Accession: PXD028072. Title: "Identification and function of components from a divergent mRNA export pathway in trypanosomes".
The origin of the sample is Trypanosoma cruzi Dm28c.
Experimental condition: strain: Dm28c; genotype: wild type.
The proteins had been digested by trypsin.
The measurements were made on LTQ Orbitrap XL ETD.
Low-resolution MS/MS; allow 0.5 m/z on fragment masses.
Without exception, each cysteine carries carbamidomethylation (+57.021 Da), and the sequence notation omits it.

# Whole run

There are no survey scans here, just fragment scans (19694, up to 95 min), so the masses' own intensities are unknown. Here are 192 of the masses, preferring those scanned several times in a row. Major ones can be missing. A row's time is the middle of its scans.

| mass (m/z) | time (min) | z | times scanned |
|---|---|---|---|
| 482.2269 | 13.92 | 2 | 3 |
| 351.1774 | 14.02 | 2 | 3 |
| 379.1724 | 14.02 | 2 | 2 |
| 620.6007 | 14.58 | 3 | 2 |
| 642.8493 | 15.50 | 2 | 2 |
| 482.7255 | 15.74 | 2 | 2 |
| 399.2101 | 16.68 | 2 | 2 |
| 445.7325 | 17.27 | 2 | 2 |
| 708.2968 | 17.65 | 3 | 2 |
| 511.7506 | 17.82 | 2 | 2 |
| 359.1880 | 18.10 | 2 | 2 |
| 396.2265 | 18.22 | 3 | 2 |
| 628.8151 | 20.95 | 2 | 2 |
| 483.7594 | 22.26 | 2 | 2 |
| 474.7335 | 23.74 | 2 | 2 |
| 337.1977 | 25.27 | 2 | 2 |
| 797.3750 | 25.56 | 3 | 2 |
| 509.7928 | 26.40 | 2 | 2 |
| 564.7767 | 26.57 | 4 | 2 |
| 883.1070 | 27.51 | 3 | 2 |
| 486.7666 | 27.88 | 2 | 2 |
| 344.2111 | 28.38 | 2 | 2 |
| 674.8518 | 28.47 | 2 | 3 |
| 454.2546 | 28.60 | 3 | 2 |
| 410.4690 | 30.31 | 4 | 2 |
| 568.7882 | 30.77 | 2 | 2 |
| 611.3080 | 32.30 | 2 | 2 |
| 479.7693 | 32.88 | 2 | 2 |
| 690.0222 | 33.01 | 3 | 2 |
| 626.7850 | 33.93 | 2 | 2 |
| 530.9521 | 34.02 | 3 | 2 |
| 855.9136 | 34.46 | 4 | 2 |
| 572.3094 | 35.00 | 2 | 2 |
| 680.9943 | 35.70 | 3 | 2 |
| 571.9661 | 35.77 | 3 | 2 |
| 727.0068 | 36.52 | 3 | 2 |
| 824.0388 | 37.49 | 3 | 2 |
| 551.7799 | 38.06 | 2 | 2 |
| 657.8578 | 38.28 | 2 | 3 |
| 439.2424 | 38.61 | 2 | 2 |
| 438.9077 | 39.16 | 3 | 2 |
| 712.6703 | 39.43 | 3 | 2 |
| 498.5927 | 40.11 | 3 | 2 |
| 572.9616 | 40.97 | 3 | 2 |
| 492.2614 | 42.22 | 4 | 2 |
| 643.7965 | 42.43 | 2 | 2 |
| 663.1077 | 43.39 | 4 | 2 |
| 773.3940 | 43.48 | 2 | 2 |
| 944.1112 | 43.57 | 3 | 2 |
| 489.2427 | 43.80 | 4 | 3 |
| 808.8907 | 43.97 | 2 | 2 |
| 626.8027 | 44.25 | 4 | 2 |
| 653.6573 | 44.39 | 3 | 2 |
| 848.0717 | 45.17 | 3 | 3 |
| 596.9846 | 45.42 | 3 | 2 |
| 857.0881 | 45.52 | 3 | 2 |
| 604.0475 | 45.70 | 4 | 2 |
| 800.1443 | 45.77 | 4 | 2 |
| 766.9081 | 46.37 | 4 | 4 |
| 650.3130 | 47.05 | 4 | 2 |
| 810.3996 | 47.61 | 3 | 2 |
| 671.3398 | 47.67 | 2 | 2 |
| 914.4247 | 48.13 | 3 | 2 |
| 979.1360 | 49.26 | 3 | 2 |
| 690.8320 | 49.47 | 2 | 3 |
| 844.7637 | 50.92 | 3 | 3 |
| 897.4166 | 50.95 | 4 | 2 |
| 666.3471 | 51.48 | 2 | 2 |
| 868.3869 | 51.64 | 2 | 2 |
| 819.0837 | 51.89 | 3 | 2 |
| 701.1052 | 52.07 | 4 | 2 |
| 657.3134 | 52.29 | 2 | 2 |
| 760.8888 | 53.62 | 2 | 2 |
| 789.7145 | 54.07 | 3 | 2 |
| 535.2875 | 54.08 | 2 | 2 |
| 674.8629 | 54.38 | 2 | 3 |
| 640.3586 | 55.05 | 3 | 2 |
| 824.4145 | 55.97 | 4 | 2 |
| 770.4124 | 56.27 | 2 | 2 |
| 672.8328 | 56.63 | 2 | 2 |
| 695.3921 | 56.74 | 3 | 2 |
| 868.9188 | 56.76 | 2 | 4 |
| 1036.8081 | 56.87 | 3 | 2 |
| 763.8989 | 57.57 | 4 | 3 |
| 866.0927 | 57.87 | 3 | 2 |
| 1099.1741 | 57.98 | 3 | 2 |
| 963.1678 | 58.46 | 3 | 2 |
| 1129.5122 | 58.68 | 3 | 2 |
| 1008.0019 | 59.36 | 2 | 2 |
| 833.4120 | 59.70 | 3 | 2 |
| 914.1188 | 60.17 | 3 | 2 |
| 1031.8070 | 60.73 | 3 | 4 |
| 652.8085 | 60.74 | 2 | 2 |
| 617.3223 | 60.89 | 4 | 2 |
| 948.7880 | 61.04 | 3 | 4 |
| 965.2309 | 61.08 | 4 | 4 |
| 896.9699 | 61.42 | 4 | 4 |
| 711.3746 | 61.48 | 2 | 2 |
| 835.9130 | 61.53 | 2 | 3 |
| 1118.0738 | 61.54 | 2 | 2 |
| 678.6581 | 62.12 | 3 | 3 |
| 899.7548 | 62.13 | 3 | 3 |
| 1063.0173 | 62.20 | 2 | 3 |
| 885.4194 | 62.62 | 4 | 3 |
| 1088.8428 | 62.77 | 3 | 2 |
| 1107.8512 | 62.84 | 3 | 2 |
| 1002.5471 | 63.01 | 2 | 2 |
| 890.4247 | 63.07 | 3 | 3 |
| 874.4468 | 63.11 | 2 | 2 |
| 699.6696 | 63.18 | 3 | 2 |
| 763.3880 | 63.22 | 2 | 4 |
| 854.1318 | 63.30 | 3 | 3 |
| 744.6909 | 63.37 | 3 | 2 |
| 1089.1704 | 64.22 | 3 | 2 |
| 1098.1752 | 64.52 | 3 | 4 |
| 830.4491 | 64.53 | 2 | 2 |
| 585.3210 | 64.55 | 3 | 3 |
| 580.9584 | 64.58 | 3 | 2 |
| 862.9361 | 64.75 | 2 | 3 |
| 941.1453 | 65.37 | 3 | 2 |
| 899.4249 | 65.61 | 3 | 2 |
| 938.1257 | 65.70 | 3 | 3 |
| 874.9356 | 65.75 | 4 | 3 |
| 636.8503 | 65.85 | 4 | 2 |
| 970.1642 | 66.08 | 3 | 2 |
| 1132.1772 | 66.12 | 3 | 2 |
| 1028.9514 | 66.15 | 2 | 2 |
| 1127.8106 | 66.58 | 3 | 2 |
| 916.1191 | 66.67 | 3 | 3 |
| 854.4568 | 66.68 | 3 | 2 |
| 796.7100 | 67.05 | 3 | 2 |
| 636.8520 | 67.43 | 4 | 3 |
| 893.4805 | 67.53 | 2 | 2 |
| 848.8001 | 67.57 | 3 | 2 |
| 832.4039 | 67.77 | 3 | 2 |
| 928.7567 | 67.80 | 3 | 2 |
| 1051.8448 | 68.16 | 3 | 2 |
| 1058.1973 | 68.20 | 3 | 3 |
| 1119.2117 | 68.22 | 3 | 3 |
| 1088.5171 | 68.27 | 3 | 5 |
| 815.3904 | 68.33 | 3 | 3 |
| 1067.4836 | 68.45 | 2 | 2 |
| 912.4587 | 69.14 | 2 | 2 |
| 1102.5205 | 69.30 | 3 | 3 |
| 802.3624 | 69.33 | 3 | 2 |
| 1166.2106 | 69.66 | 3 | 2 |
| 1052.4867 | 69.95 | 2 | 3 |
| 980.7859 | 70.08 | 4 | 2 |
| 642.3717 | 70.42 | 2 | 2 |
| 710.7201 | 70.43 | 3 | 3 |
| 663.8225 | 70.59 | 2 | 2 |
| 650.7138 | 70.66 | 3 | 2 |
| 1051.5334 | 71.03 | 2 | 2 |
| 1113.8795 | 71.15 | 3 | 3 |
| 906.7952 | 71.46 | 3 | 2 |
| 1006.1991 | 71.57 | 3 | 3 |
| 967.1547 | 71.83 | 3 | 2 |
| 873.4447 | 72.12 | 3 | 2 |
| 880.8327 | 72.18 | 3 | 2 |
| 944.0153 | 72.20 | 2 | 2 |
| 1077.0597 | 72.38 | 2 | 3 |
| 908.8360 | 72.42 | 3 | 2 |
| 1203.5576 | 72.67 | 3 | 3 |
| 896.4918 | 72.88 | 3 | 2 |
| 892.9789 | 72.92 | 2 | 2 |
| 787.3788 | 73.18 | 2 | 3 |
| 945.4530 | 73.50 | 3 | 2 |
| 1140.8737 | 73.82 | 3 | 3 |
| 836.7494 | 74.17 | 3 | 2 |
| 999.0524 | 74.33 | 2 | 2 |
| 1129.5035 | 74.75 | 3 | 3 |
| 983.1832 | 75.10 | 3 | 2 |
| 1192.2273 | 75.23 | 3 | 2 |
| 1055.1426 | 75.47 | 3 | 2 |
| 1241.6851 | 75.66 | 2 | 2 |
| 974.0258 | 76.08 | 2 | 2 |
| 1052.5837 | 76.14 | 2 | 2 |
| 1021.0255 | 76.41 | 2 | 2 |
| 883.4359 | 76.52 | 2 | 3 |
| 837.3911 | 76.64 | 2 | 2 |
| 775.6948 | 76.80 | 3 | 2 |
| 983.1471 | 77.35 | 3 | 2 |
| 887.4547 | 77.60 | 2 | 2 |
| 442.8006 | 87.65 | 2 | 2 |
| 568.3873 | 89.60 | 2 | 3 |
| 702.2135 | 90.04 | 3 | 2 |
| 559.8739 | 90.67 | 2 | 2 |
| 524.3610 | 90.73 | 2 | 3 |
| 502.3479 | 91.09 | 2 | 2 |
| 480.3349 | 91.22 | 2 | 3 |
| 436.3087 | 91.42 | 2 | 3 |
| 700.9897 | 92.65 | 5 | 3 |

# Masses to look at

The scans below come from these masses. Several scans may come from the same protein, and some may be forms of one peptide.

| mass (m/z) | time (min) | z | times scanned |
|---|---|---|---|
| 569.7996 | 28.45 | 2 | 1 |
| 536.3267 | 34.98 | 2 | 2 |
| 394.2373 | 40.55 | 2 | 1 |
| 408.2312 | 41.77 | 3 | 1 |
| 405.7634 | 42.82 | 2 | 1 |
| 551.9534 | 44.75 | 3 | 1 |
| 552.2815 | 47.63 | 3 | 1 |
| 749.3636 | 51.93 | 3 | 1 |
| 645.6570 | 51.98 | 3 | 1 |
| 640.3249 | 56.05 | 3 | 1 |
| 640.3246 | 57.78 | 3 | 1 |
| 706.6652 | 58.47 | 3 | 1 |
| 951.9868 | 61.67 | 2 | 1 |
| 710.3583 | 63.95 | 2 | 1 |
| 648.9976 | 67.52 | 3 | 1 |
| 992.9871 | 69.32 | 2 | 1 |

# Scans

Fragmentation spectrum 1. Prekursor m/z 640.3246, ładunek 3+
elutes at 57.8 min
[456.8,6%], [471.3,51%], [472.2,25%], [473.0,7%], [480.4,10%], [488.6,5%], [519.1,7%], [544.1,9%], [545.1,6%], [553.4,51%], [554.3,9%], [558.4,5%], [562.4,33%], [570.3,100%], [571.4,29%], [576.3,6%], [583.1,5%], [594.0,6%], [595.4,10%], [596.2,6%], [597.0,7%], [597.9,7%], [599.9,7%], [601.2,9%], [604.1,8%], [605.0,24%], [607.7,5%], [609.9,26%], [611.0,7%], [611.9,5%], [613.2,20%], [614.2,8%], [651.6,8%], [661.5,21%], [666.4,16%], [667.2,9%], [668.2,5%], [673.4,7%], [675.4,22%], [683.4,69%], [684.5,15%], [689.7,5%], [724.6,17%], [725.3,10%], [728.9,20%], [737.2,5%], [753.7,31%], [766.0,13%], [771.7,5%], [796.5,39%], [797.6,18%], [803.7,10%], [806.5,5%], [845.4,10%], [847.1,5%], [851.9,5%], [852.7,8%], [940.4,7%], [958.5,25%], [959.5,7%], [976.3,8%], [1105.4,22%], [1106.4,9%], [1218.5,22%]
Candidates: {"ESDMRDELM(+15.99)LIVPVQK": 0.90}
From: Small ribosomal subunit protein uS5 (C3747_18g54, A0A2V2W4C7)
Fragment annotation: {"y4": 471.3, "b9-18^2 or y5-17": 553.4, "b9^2": 562.4, "y5": 570.3, "y5 13C": 571.4, "b5-18": 601.2, "b10-18^2": 609.9, "y6-17 or b11-18^2": 666.4, "b11^2": 675.4, "y6": 683.4, "y6 13C": 684.5, "b12^2": 724.6, "y12^2": 728.9, "y7": 796.5, "y7 13C": 797.6, "b7-18": 845.4, "y14^2": 851.9, "b8": 976.3, "b9-18": 1105.4, "b9-18 13C": 1106.4, "b10-18": 1218.5}

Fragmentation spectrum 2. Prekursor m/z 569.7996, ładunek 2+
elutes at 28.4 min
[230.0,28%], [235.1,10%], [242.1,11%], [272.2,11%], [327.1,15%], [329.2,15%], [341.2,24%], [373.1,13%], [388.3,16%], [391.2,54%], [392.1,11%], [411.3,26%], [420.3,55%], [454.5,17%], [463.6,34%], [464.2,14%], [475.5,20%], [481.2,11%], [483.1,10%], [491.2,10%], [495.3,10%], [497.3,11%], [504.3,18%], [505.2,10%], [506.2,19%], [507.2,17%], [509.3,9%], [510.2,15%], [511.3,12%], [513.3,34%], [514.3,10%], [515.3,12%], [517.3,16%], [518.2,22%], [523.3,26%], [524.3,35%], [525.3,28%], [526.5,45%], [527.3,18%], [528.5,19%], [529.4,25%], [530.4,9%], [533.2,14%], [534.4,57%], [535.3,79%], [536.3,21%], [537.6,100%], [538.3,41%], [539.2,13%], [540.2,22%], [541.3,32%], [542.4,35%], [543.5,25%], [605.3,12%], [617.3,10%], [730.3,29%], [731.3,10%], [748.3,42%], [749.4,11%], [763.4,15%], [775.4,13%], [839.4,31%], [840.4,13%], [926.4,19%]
Candidates: {"IGEPHTIPM(+15.99)K": 0.99}
From: Small ribosomal subunit protein uS5 (C3747_18g54, A0A2V2W4C7)
Fragment annotation: {"a3": 272.2, "y3-18": 373.1, "y3": 391.2, "y3 13C": 392.1, "y7^2": 420.3, "y4": 504.3, "y9^2": 513.3, "b5": 534.4, "y5": 605.3, "b6-18": 617.3, "b7-18": 730.3, "b7-18 13C": 731.3, "b7": 748.3, "b7 13C": 749.4, "y7": 839.4, "y7 13C": 840.4}

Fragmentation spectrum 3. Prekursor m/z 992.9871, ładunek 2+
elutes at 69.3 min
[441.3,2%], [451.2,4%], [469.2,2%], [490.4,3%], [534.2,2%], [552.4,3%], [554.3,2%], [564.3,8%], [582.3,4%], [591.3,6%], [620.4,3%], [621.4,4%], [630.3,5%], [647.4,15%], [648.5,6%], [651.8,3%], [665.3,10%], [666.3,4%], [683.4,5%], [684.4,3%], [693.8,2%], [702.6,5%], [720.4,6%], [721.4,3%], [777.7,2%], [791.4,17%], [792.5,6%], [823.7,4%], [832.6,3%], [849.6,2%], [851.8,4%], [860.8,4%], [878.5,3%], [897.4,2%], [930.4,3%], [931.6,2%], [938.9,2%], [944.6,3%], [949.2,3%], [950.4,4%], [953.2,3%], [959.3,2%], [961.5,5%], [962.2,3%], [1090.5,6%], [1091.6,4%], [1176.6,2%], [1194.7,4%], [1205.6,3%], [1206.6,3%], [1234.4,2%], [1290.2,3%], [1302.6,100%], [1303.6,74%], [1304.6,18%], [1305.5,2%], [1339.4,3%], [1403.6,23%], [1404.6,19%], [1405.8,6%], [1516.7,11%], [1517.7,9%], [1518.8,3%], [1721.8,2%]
Candidates: {"TYGFLTPDLWAETEVSR": 0.99}
From: Small ribosomal subunit protein uS5 (C3747_18g54, A0A2V2W4C7)
Fragment annotation: {"a4": 441.3, "b4-18": 451.2, "b4": 469.2, "y4": 490.4, "a5": 554.3, "b5-18": 564.3, "b5": 582.3, "y5": 591.3, "y11^2": 651.8, "b6-18": 665.3, "b6": 683.4, "b6 13C": 684.4, "y6": 720.4, "y6 13C": 721.4, "y7": 791.4, "y7 13C": 792.5, "y14^2": 832.6, "y9": 1090.5, "y9 13C": 1091.6, "b10-18": 1176.6, "b10": 1194.7, "y10": 1205.6, "y11": 1302.6, "y11 13C": 1303.6, "y12": 1403.6, "y12 13C": 1404.6, "y13": 1516.7, "y13 13C": 1517.7}

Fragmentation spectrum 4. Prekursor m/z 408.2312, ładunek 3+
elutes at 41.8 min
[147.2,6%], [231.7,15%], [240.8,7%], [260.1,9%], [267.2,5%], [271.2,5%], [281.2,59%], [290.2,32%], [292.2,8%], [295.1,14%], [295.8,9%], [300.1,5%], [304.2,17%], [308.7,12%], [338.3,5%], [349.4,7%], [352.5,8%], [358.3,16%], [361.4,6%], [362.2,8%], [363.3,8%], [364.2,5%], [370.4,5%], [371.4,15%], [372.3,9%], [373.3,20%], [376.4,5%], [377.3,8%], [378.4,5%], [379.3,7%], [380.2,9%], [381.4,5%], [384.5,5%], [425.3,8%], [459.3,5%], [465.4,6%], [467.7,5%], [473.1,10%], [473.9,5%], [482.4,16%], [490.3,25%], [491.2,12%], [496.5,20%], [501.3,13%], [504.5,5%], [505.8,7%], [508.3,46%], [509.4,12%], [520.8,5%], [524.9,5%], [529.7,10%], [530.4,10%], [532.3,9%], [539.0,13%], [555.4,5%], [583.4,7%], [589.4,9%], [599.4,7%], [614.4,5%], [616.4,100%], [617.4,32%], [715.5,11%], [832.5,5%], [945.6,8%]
Candidates: {"EHQIVDQLIK": 0.99}
From: Small ribosomal subunit protein uS5 (C3747_18g54, A0A2V2W4C7)
Fragment annotation: {"y1": 147.2, "y2": 260.1, "b2": 267.2, "b5^2": 304.2, "y5^2": 308.7, "y6^2": 358.3, "y3": 373.3, "b8^2": 482.4, "b4-18": 490.3, "y4": 501.3, "b4": 508.3, "b4 13C": 509.4, "y5-17": 599.4, "y5": 616.4, "y5 13C": 617.4, "y6": 715.5, "b7-18": 832.5}

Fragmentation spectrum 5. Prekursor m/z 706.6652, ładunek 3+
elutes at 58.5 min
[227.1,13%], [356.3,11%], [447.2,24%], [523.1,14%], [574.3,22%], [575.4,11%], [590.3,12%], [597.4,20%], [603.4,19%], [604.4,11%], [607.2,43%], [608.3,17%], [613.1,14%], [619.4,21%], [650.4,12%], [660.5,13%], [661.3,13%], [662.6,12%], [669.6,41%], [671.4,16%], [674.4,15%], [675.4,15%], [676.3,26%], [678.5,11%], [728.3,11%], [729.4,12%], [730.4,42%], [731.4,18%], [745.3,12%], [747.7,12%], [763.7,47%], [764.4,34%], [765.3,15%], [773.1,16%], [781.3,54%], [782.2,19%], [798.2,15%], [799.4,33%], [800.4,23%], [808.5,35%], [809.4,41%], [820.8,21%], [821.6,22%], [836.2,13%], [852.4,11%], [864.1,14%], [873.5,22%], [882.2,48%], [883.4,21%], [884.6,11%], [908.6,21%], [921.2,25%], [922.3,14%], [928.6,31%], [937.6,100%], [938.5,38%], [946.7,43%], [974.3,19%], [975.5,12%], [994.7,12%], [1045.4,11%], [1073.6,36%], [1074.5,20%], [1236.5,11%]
Candidates: {"ILEFAGVEDVYTSSCGNTR": 0.99}
From: Small ribosomal subunit protein uS5 (C3747_18g54, A0A2V2W4C7)
Fragment annotation: {"b2": 227.1, "b3": 356.3, "y4": 447.2, "y9^2": 523.1, "b5": 574.3, "y5-17": 590.3, "y5": 607.2, "y5 13C": 608.3, "b12-18^2": 660.5, "b12^2": 669.6, "b7": 730.4, "b7 13C": 731.4, "y14^2": 773.1, "y7": 781.3, "y7 13C": 782.2, "y15-18^2": 799.4, "y15^2": 808.5, "y16^2 or y8": 882.2, "y17^2": 946.7, "b9": 974.3, "b9 13C": 975.5, "y9": 1045.4, "b10": 1073.6, "b10 13C": 1074.5, "b11": 1236.5}

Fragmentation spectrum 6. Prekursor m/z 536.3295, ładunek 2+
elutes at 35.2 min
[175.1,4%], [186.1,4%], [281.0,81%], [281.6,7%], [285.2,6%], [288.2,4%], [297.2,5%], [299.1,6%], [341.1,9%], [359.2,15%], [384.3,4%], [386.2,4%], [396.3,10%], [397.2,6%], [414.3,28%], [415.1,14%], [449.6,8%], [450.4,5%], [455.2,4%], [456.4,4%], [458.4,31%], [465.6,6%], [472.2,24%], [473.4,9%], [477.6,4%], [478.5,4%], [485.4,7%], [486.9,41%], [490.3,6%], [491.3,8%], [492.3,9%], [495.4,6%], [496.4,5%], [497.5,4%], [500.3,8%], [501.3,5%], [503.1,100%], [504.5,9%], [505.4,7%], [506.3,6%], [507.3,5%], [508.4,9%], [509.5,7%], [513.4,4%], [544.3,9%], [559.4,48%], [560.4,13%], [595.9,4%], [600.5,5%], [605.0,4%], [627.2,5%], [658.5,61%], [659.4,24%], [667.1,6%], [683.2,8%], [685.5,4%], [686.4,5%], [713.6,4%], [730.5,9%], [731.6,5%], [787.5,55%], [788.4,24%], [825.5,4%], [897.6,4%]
Candidates: {"VGKEVSLAIR": 0.99}
From: Small ribosomal subunit protein uS5 (C3747_18g54, A0A2V2W4C7)
Fragment annotation: {"y1": 175.1, "b3": 285.2, "y2": 288.2, "y3": 359.2, "a4": 386.2, "b4-18": 396.3, "b4": 414.3, "y8^2": 458.4, "y4": 472.2, "y4 13C": 473.4, "a5": 485.4, "y9^2": 486.9, "b5-18": 495.4, "b5": 513.4, "y5": 559.4, "y5 13C": 560.4, "y6": 658.5, "y6 13C": 659.4, "a7": 685.5, "b7": 713.6, "y7": 787.5, "y7 13C": 788.4}

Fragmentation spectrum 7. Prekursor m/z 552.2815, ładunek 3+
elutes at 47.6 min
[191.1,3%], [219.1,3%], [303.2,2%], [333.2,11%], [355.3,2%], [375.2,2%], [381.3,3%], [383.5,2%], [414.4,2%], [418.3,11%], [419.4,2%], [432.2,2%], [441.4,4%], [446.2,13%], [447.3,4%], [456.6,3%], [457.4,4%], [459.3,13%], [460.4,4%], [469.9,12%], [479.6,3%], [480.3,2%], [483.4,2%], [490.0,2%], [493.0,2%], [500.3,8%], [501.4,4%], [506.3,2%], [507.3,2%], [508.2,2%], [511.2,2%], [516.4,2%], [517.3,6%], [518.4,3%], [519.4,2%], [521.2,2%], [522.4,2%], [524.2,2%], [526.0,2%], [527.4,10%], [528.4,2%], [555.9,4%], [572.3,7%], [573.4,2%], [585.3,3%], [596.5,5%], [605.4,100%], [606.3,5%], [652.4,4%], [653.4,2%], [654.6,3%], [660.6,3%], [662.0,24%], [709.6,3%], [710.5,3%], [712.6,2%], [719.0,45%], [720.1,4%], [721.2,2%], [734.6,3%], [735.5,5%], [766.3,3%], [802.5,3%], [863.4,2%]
Candidates: {"AFNIVGDGN(+0.98)GHIGVGAR": 0.98}
From: Small ribosomal subunit protein uS5 (C3747_18g54, A0A2V2W4C7)
Fragment annotation: {"a2": 191.1, "b2": 219.1, "b3": 333.2, "a4": 418.3, "b4": 446.2, "b4 13C": 447.3, "y5": 459.3, "y5 13C": 460.4, "y10^2": 469.9, "y11^2 or b5-18": 527.4, "y12^2": 555.9, "y6": 572.3, "y6 13C": 573.4, "b6-17": 585.3, "y13^2": 605.4, "y14^2": 662.0, "y7": 709.6, "y15^2": 719.0, "y8": 766.3}

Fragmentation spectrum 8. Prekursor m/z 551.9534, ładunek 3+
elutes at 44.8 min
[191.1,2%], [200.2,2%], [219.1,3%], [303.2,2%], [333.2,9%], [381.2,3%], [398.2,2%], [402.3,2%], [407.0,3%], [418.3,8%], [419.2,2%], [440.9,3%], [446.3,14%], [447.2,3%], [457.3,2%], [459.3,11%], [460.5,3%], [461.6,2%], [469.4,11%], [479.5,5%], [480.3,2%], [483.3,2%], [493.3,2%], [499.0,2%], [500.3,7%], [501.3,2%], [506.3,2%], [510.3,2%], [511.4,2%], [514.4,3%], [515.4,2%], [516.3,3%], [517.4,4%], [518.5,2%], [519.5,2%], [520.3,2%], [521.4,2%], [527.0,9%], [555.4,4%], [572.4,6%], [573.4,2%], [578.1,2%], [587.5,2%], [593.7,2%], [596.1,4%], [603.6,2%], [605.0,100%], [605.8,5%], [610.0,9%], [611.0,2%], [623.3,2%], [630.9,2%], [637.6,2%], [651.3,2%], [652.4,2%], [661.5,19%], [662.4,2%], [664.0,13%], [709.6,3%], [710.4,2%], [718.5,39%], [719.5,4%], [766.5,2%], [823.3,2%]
Relative to scan 7, this peptide measures about 0.98 Da lighter. The peaks in common include that scan's b3, b4, y5, y6, y10^2, y13^2, y14^2 and y15^2.
Candidates: {"AFNIVGDGNGHIGVGAR": 0.99}
From: Small ribosomal subunit protein uS5 (C3747_18g54, A0A2V2W4C7)
Fragment annotation: {"a2": 191.1, "b2": 219.1, "b3": 333.2, "a4": 418.3, "y9^2": 440.9, "b4": 446.3, "b4 13C": 447.2, "y5": 459.3, "y5 13C": 460.5, "y10^2": 469.4, "y11^2": 527.0, "y6": 572.4, "y6 13C": 573.4, "y13^2": 605.0, "y14^2": 661.5, "y15^2": 718.5}

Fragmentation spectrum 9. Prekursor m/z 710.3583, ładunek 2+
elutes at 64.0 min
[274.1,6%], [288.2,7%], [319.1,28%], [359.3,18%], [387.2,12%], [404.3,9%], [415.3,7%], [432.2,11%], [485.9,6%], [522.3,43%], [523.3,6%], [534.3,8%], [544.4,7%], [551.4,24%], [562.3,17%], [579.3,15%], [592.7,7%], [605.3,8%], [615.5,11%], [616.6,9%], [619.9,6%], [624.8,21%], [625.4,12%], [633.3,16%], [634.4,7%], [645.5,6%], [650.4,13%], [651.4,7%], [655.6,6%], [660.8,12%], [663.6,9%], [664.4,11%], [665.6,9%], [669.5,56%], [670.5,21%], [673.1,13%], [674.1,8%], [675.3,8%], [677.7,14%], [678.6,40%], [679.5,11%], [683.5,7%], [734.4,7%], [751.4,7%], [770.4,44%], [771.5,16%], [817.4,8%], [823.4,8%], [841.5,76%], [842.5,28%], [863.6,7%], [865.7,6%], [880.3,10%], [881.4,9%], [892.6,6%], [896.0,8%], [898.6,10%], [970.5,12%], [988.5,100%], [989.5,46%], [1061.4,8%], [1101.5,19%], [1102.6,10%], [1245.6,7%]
Candidates: {"GNFIM(+15.99)ATFYALR": 0.99}
From: Small ribosomal subunit protein uS5 (C3747_18g54, A0A2V2W4C7)
Fragment annotation: {"y2": 288.2, "b3": 319.1, "y3": 359.3, "a4": 404.3, "b4-17": 415.3, "b4": 432.2, "y8-18^2": 485.9, "y4": 522.3, "y4 13C": 523.3, "y9^2 or a5": 551.4, "b5-17": 562.3, "b5": 579.3, "y10^2": 624.8, "b6-17": 633.3, "b6-17 13C": 634.4, "b6": 650.4, "y5": 669.5, "y5 13C": 670.5, "b7-17": 734.4, "b7": 751.4, "y6": 770.4, "y6 13C": 771.5, "y7": 841.5, "y7 13C": 842.5, "y8-18": 970.5, "y8": 988.5, "y8 13C": 989.5, "b9": 1061.4, "y9": 1101.5, "y9 13C": 1102.6, "b11": 1245.6}

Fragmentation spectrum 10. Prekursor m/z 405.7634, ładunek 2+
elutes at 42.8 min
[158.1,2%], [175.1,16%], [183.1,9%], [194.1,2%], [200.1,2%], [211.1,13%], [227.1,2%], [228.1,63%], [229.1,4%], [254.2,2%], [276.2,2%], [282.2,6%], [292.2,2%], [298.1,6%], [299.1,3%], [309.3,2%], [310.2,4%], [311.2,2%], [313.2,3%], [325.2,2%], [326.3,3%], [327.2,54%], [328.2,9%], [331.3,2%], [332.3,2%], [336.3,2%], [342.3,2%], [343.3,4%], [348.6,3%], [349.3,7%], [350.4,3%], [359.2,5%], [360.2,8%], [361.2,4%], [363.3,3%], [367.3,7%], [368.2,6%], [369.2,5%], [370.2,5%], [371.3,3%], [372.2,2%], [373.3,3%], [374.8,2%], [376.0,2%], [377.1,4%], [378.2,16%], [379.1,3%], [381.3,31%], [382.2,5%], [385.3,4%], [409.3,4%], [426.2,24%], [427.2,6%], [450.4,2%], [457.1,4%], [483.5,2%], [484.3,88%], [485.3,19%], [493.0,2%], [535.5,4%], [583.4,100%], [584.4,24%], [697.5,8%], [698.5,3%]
Candidates: {"LNVVPIR": 0.99}
From: Small ribosomal subunit protein uS5 (C3747_18g54, A0A2V2W4C7)
Fragment annotation: {"y1": 175.1, "a2": 200.1, "b2-17": 211.1, "b2": 228.1, "b3-17": 310.2, "b3": 327.2, "y3-18": 367.3, "y3": 385.3, "b4-17": 409.3, "b4": 426.2, "b4 13C": 427.2, "y4": 484.3, "y4 13C": 485.3, "y5": 583.4, "y5 13C": 584.4, "y6": 697.5, "y6 13C": 698.5}

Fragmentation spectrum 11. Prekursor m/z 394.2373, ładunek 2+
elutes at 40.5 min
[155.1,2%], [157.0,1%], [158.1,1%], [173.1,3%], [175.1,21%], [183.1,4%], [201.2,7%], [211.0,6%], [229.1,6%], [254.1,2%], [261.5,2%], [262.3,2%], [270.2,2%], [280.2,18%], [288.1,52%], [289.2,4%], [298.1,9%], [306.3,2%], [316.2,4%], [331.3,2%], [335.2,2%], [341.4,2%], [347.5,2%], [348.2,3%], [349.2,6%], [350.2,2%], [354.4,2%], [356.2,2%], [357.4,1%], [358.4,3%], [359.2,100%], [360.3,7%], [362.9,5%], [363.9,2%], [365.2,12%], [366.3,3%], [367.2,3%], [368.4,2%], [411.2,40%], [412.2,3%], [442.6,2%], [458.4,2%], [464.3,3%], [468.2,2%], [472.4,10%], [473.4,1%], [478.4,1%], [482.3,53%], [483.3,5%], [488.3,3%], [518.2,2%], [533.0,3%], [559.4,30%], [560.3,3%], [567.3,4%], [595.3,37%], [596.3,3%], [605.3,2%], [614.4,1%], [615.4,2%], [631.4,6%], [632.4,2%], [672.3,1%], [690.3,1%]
Compared with scan 6, this peptide measures about 284.18 Da lighter. Recurring here: scan 6's y1, y3, y4 and y5. Shifted by that mass: that scan's b5 to 229.1 (b2 here).
Candidates: {"EVSLAIR": 0.85, "another sequence or form": 0.15}
From: Small ribosomal subunit protein uS5 (C3747_18g54, A0A2V2W4C7)
Fragment annotation: {"y1": 175.1, "a2": 201.2, "b2": 229.1, "y2-18": 270.2, "y5^2": 280.2, "a3 or y2": 288.1, "b3-18": 298.1, "b3": 316.2, "y3": 359.2, "y3 13C": 360.3, "b4-18": 411.2, "b4-18 13C": 412.2, "y4": 472.4, "y4 13C": 473.4, "b5-18": 482.3, "b5-18 13C": 483.3, "y5": 559.4, "y5 13C": 560.3, "b6-18": 595.3, "b6-18 13C": 596.3}

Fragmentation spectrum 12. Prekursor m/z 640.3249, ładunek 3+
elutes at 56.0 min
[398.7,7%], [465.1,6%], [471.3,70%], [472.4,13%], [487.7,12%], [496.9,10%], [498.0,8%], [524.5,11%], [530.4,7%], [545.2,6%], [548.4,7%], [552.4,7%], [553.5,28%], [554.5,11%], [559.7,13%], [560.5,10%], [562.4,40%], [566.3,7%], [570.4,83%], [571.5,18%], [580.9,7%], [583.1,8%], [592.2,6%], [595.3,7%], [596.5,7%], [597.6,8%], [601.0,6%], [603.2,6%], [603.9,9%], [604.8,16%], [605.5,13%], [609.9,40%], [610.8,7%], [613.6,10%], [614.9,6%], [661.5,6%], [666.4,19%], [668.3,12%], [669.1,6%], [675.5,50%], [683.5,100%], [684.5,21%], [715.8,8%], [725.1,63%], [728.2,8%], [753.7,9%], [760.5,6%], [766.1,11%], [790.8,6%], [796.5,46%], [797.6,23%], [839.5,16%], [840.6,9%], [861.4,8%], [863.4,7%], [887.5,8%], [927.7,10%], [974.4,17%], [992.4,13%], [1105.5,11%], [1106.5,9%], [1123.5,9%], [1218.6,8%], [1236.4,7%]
Same precursor as scan 1, but 2 min earlier. A modification may sit on another residue here, which would move the fragments between the two sites. Shared peaks include scan 1's b9^2, b11^2, b12^2, y4, y5, y6 and y7.
Candidates: {"ESDM(+15.99)RDELMLIVPVQK": 0.90}
From: Small ribosomal subunit protein uS5 (C3747_18g54, A0A2V2W4C7)
Fragment annotation: {"y7^2": 398.7, "y4": 471.3, "y4 13C": 472.4, "b8-18^2": 487.7, "b8^2": 496.9, "y5-18": 552.4, "b9^2": 562.4, "y5": 570.4, "y5 13C": 571.5, "b10-18^2": 609.9, "y6-17 or b11-18^2": 666.4, "b11^2": 675.5, "y6": 683.5, "y6 13C": 684.5, "b12-18^2": 715.8, "b12^2": 725.1, "y7": 796.5, "y7 13C": 797.6, "y8": 927.7, "b8-18": 974.4, "b8": 992.4, "b9": 1123.5, "b10-18": 1218.6, "b10": 1236.4}

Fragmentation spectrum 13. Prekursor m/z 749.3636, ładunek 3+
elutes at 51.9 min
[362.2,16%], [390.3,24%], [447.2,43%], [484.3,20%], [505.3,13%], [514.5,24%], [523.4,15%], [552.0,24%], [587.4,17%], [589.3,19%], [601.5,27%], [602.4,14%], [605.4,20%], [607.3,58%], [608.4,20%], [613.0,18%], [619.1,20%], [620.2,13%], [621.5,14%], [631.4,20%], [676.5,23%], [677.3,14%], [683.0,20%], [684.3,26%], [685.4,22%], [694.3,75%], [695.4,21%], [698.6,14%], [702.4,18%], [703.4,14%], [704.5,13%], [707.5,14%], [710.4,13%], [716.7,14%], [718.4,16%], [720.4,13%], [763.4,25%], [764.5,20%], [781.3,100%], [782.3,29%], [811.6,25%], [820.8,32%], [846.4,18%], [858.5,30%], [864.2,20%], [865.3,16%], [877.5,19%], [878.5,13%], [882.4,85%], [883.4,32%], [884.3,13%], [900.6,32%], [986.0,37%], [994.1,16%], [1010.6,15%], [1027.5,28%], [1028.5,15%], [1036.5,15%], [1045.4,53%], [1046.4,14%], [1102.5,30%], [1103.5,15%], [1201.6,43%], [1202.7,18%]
Against scan 5, this peptide measures about 128.10 Da heavier. The peaks in common include scan 5's y4, y5, y7, y9 and y9^2. Shifted by that mass: scan 5's b3 to 484.3 (b4 here), b5 to 702.4 (b6 here), b7 to 858.5 (b8 here), b9 to 1102.5 (b10 here), b10 to 1201.6 (b11 here).
Candidates: {"KILEFAGVEDVYTSSCGNTR": 0.99}
From: Small ribosomal subunit protein uS5 (C3747_18g54, A0A2V2W4C7)
Fragment annotation: {"y3": 390.3, "y4": 447.2, "b4": 484.3, "y9^2": 523.4, "b10^2": 552.0, "y5-18": 589.3, "b11^2": 601.5, "y5": 607.3, "y5 13C": 608.4, "b5": 631.4, "y6-17": 677.3, "b12^2": 683.0, "y6": 694.3, "y6 13C": 695.4, "b6": 702.4, "y7-18": 763.4, "y7": 781.3, "y7 13C": 782.3, "b15-18^2": 811.6, "b15^2": 820.8, "b8": 858.5, "y8": 882.4, "y8 13C": 883.4, "b16^2": 900.6, "b18^2": 986.0, "b19-18^2 or y9-18": 1027.5, "b19^2": 1036.5, "y9": 1045.4, "y9 13C": 1046.4, "b10": 1102.5, "b10 13C": 1103.5, "b11": 1201.6, "b11 13C": 1202.7}

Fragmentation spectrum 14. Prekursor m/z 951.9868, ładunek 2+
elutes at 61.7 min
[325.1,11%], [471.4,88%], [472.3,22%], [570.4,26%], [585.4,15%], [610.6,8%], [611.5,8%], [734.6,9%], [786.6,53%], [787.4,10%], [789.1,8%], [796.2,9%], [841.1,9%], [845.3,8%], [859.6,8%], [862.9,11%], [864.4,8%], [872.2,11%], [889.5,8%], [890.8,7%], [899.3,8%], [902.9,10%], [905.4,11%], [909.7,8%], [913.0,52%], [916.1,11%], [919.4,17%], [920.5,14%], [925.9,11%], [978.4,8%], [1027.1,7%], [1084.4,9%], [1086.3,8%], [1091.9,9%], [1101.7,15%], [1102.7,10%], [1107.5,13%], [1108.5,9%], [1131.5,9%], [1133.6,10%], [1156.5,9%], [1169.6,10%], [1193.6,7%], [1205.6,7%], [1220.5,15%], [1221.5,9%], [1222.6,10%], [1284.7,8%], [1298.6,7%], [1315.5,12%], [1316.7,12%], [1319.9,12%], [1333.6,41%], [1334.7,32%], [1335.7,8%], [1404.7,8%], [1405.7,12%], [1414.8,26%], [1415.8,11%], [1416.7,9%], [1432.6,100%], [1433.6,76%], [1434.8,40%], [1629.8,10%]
Against scan 12, this peptide measures about 15.99 Da lighter. Recurring here: that scan's y4 and y5. Moved by the same mass: that scan's b9 to 1107.5, b10 to 1220.5.
Candidates: {"ESDMRDELMLIVPVQK": 0.99}
From: Small ribosomal subunit protein uS5 (C3747_18g54, A0A2V2W4C7)
Fragment annotation: {"y4": 471.4, "y4 13C": 472.3, "y5": 570.4, "y10^2": 585.4, "y13^2": 786.6, "b7-18": 845.3, "b9": 1107.5, "b9 13C": 1108.5, "y10": 1169.6, "b10": 1220.5, "b10 13C": 1221.5, "y11": 1284.7, "b11-17": 1316.7, "b11": 1333.6, "b11 13C": 1334.7, "a12": 1404.7, "b12-18": 1414.8, "b12-18 13C": 1415.8, "b12": 1432.6, "b12 13C": 1433.6}

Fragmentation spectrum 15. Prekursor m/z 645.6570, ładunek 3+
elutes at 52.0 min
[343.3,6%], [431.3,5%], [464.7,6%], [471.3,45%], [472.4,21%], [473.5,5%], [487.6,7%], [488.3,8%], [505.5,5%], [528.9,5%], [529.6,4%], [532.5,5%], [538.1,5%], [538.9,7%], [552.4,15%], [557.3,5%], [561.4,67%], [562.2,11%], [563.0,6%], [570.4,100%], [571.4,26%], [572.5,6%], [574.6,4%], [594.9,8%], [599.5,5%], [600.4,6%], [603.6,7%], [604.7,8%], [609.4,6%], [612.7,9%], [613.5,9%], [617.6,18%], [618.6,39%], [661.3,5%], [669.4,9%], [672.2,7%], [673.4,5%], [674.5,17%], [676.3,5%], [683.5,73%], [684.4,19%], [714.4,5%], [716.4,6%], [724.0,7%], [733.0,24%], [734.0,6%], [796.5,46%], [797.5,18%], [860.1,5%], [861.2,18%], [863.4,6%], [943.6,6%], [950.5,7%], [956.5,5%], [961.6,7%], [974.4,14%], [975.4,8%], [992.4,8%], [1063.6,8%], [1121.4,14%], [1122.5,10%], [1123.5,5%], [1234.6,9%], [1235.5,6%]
Relative to scan 12, the neutral mass is about 16.00 Da heavier. Shared peaks include scan 12's b8, y4, y5, y6 and y7. Moved by the same mass, divided by the ion's charge: scan 12's b12^2 to 733.0, y8 to 943.6.
Candidates: {"ESDM(+15.99)RDELM(+15.99)LIVPVQK": 0.90}
From: Small ribosomal subunit protein uS5 (C3747_18g54, A0A2V2W4C7)
Fragment annotation: {"y4": 471.3, "y9^2": 528.9, "y5-18": 552.4, "b9-18^2": 561.4, "y5": 570.4, "y5 13C": 571.4, "b11-18^2": 674.5, "y6": 683.5, "y6 13C": 684.4, "b12^2": 733.0, "y7": 796.5, "y7 13C": 797.5, "y14^2": 860.1, "y8": 943.6, "b8-18": 974.4, "b8-18 13C": 975.4, "b8": 992.4, "b9-18": 1121.4, "b9-18 13C": 1122.5}

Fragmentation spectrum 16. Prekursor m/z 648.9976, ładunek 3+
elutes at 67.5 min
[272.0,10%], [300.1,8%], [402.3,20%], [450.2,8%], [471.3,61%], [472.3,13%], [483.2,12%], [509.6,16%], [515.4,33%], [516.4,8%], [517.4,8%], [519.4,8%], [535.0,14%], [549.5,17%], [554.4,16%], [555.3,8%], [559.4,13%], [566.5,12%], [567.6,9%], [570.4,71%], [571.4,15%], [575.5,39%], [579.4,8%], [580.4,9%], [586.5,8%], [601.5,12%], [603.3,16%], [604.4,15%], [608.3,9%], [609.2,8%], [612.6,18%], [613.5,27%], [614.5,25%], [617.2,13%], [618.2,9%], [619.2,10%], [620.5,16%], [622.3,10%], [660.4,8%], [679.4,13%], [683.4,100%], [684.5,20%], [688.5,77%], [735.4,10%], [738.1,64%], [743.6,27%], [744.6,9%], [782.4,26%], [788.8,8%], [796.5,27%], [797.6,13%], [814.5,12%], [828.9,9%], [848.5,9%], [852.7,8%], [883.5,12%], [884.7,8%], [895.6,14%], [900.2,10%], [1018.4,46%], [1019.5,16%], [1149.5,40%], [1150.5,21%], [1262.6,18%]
Candidates: {"(+42.01)-ESDMRDELMLIVPVQK": 0.25, "another sequence or form": 0.75}
From: Small ribosomal subunit protein uS5 (C3747_18g54, A0A2V2W4C7), if the peptide is right
Fragment annotation: {"y4": 471.3, "y4 13C": 472.3, "b8^2": 509.6, "y5": 570.4, "y5 13C": 571.4, "b9^2": 575.5, "b11-18^2": 679.4, "y6": 683.4, "y6 13C": 684.5, "b11^2": 688.5, "b12^2": 738.1, "y7": 796.5, "y7 13C": 797.6, "b15^2": 900.2, "b8": 1018.4, "b8 13C": 1019.5, "b9": 1149.5, "b9 13C": 1150.5, "b10": 1262.6}

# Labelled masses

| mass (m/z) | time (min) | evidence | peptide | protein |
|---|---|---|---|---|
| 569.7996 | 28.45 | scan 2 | IGEPHTIPM(+15.99)K | Small ribosomal subunit protein uS5 (A0A2V2W4C7) |
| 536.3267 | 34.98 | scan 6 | VGKEVSLAIR | Small ribosomal subunit protein uS5 (A0A2V2W4C7) |
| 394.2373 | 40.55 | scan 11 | EVSLAIR | Small ribosomal subunit protein uS5 (A0A2V2W4C7) |
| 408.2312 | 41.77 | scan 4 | EHQIVDQLIK | Small ribosomal subunit protein uS5 (A0A2V2W4C7) |
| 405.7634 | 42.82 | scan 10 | LNVVPIR | Small ribosomal subunit protein uS5 (A0A2V2W4C7) |
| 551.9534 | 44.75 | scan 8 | AFNIVGDGNGHIGVGAR | Small ribosomal subunit protein uS5 (A0A2V2W4C7) |
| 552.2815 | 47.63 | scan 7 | AFNIVGDGN(+0.98)GHIGVGAR | Small ribosomal subunit protein uS5 (A0A2V2W4C7) |
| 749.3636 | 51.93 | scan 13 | KILEFAGVEDVYTSSCGNTR | Small ribosomal subunit protein uS5 (A0A2V2W4C7) |
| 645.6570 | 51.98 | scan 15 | ESDM(+15.99)RDELM(+15.99)LIVPVQK | Small ribosomal subunit protein uS5 (A0A2V2W4C7) |
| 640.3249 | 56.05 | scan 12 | ESDM(+15.99)RDELMLIVPVQK | Small ribosomal subunit protein uS5 (A0A2V2W4C7) |
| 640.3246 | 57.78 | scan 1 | ESDMRDELM(+15.99)LIVPVQK | Small ribosomal subunit protein uS5 (A0A2V2W4C7) |
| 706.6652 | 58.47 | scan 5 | ILEFAGVEDVYTSSCGNTR | Small ribosomal subunit protein uS5 (A0A2V2W4C7) |
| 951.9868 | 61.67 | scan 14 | ESDMRDELMLIVPVQK | Small ribosomal subunit protein uS5 (A0A2V2W4C7) |
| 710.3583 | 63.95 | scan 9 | GNFIM(+15.99)ATFYALR | Small ribosomal subunit protein uS5 (A0A2V2W4C7) |
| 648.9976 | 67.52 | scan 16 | (+42.01)-ESDMRDELMLIVPVQK (only a guess) | Small ribosomal subunit protein uS5 (A0A2V2W4C7), if the peptide is right |
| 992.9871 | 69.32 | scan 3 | TYGFLTPDLWAETEVSR | Small ribosomal subunit protein uS5 (A0A2V2W4C7) |

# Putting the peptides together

- Scans 1, 2, 3, 4, 5, 6, 7, 8, 9, 10, 11, 12, 13, 14 and 15: 11 peptides of Small ribosomal subunit protein uS5 (C3747_18g54, A0A2V2W4C7). These scans cover residues 70-95, 107-133, 141-147, 155-164, 193-212, 215-226 and 228-244 of its 263 residues. Scan 16 may belong here too.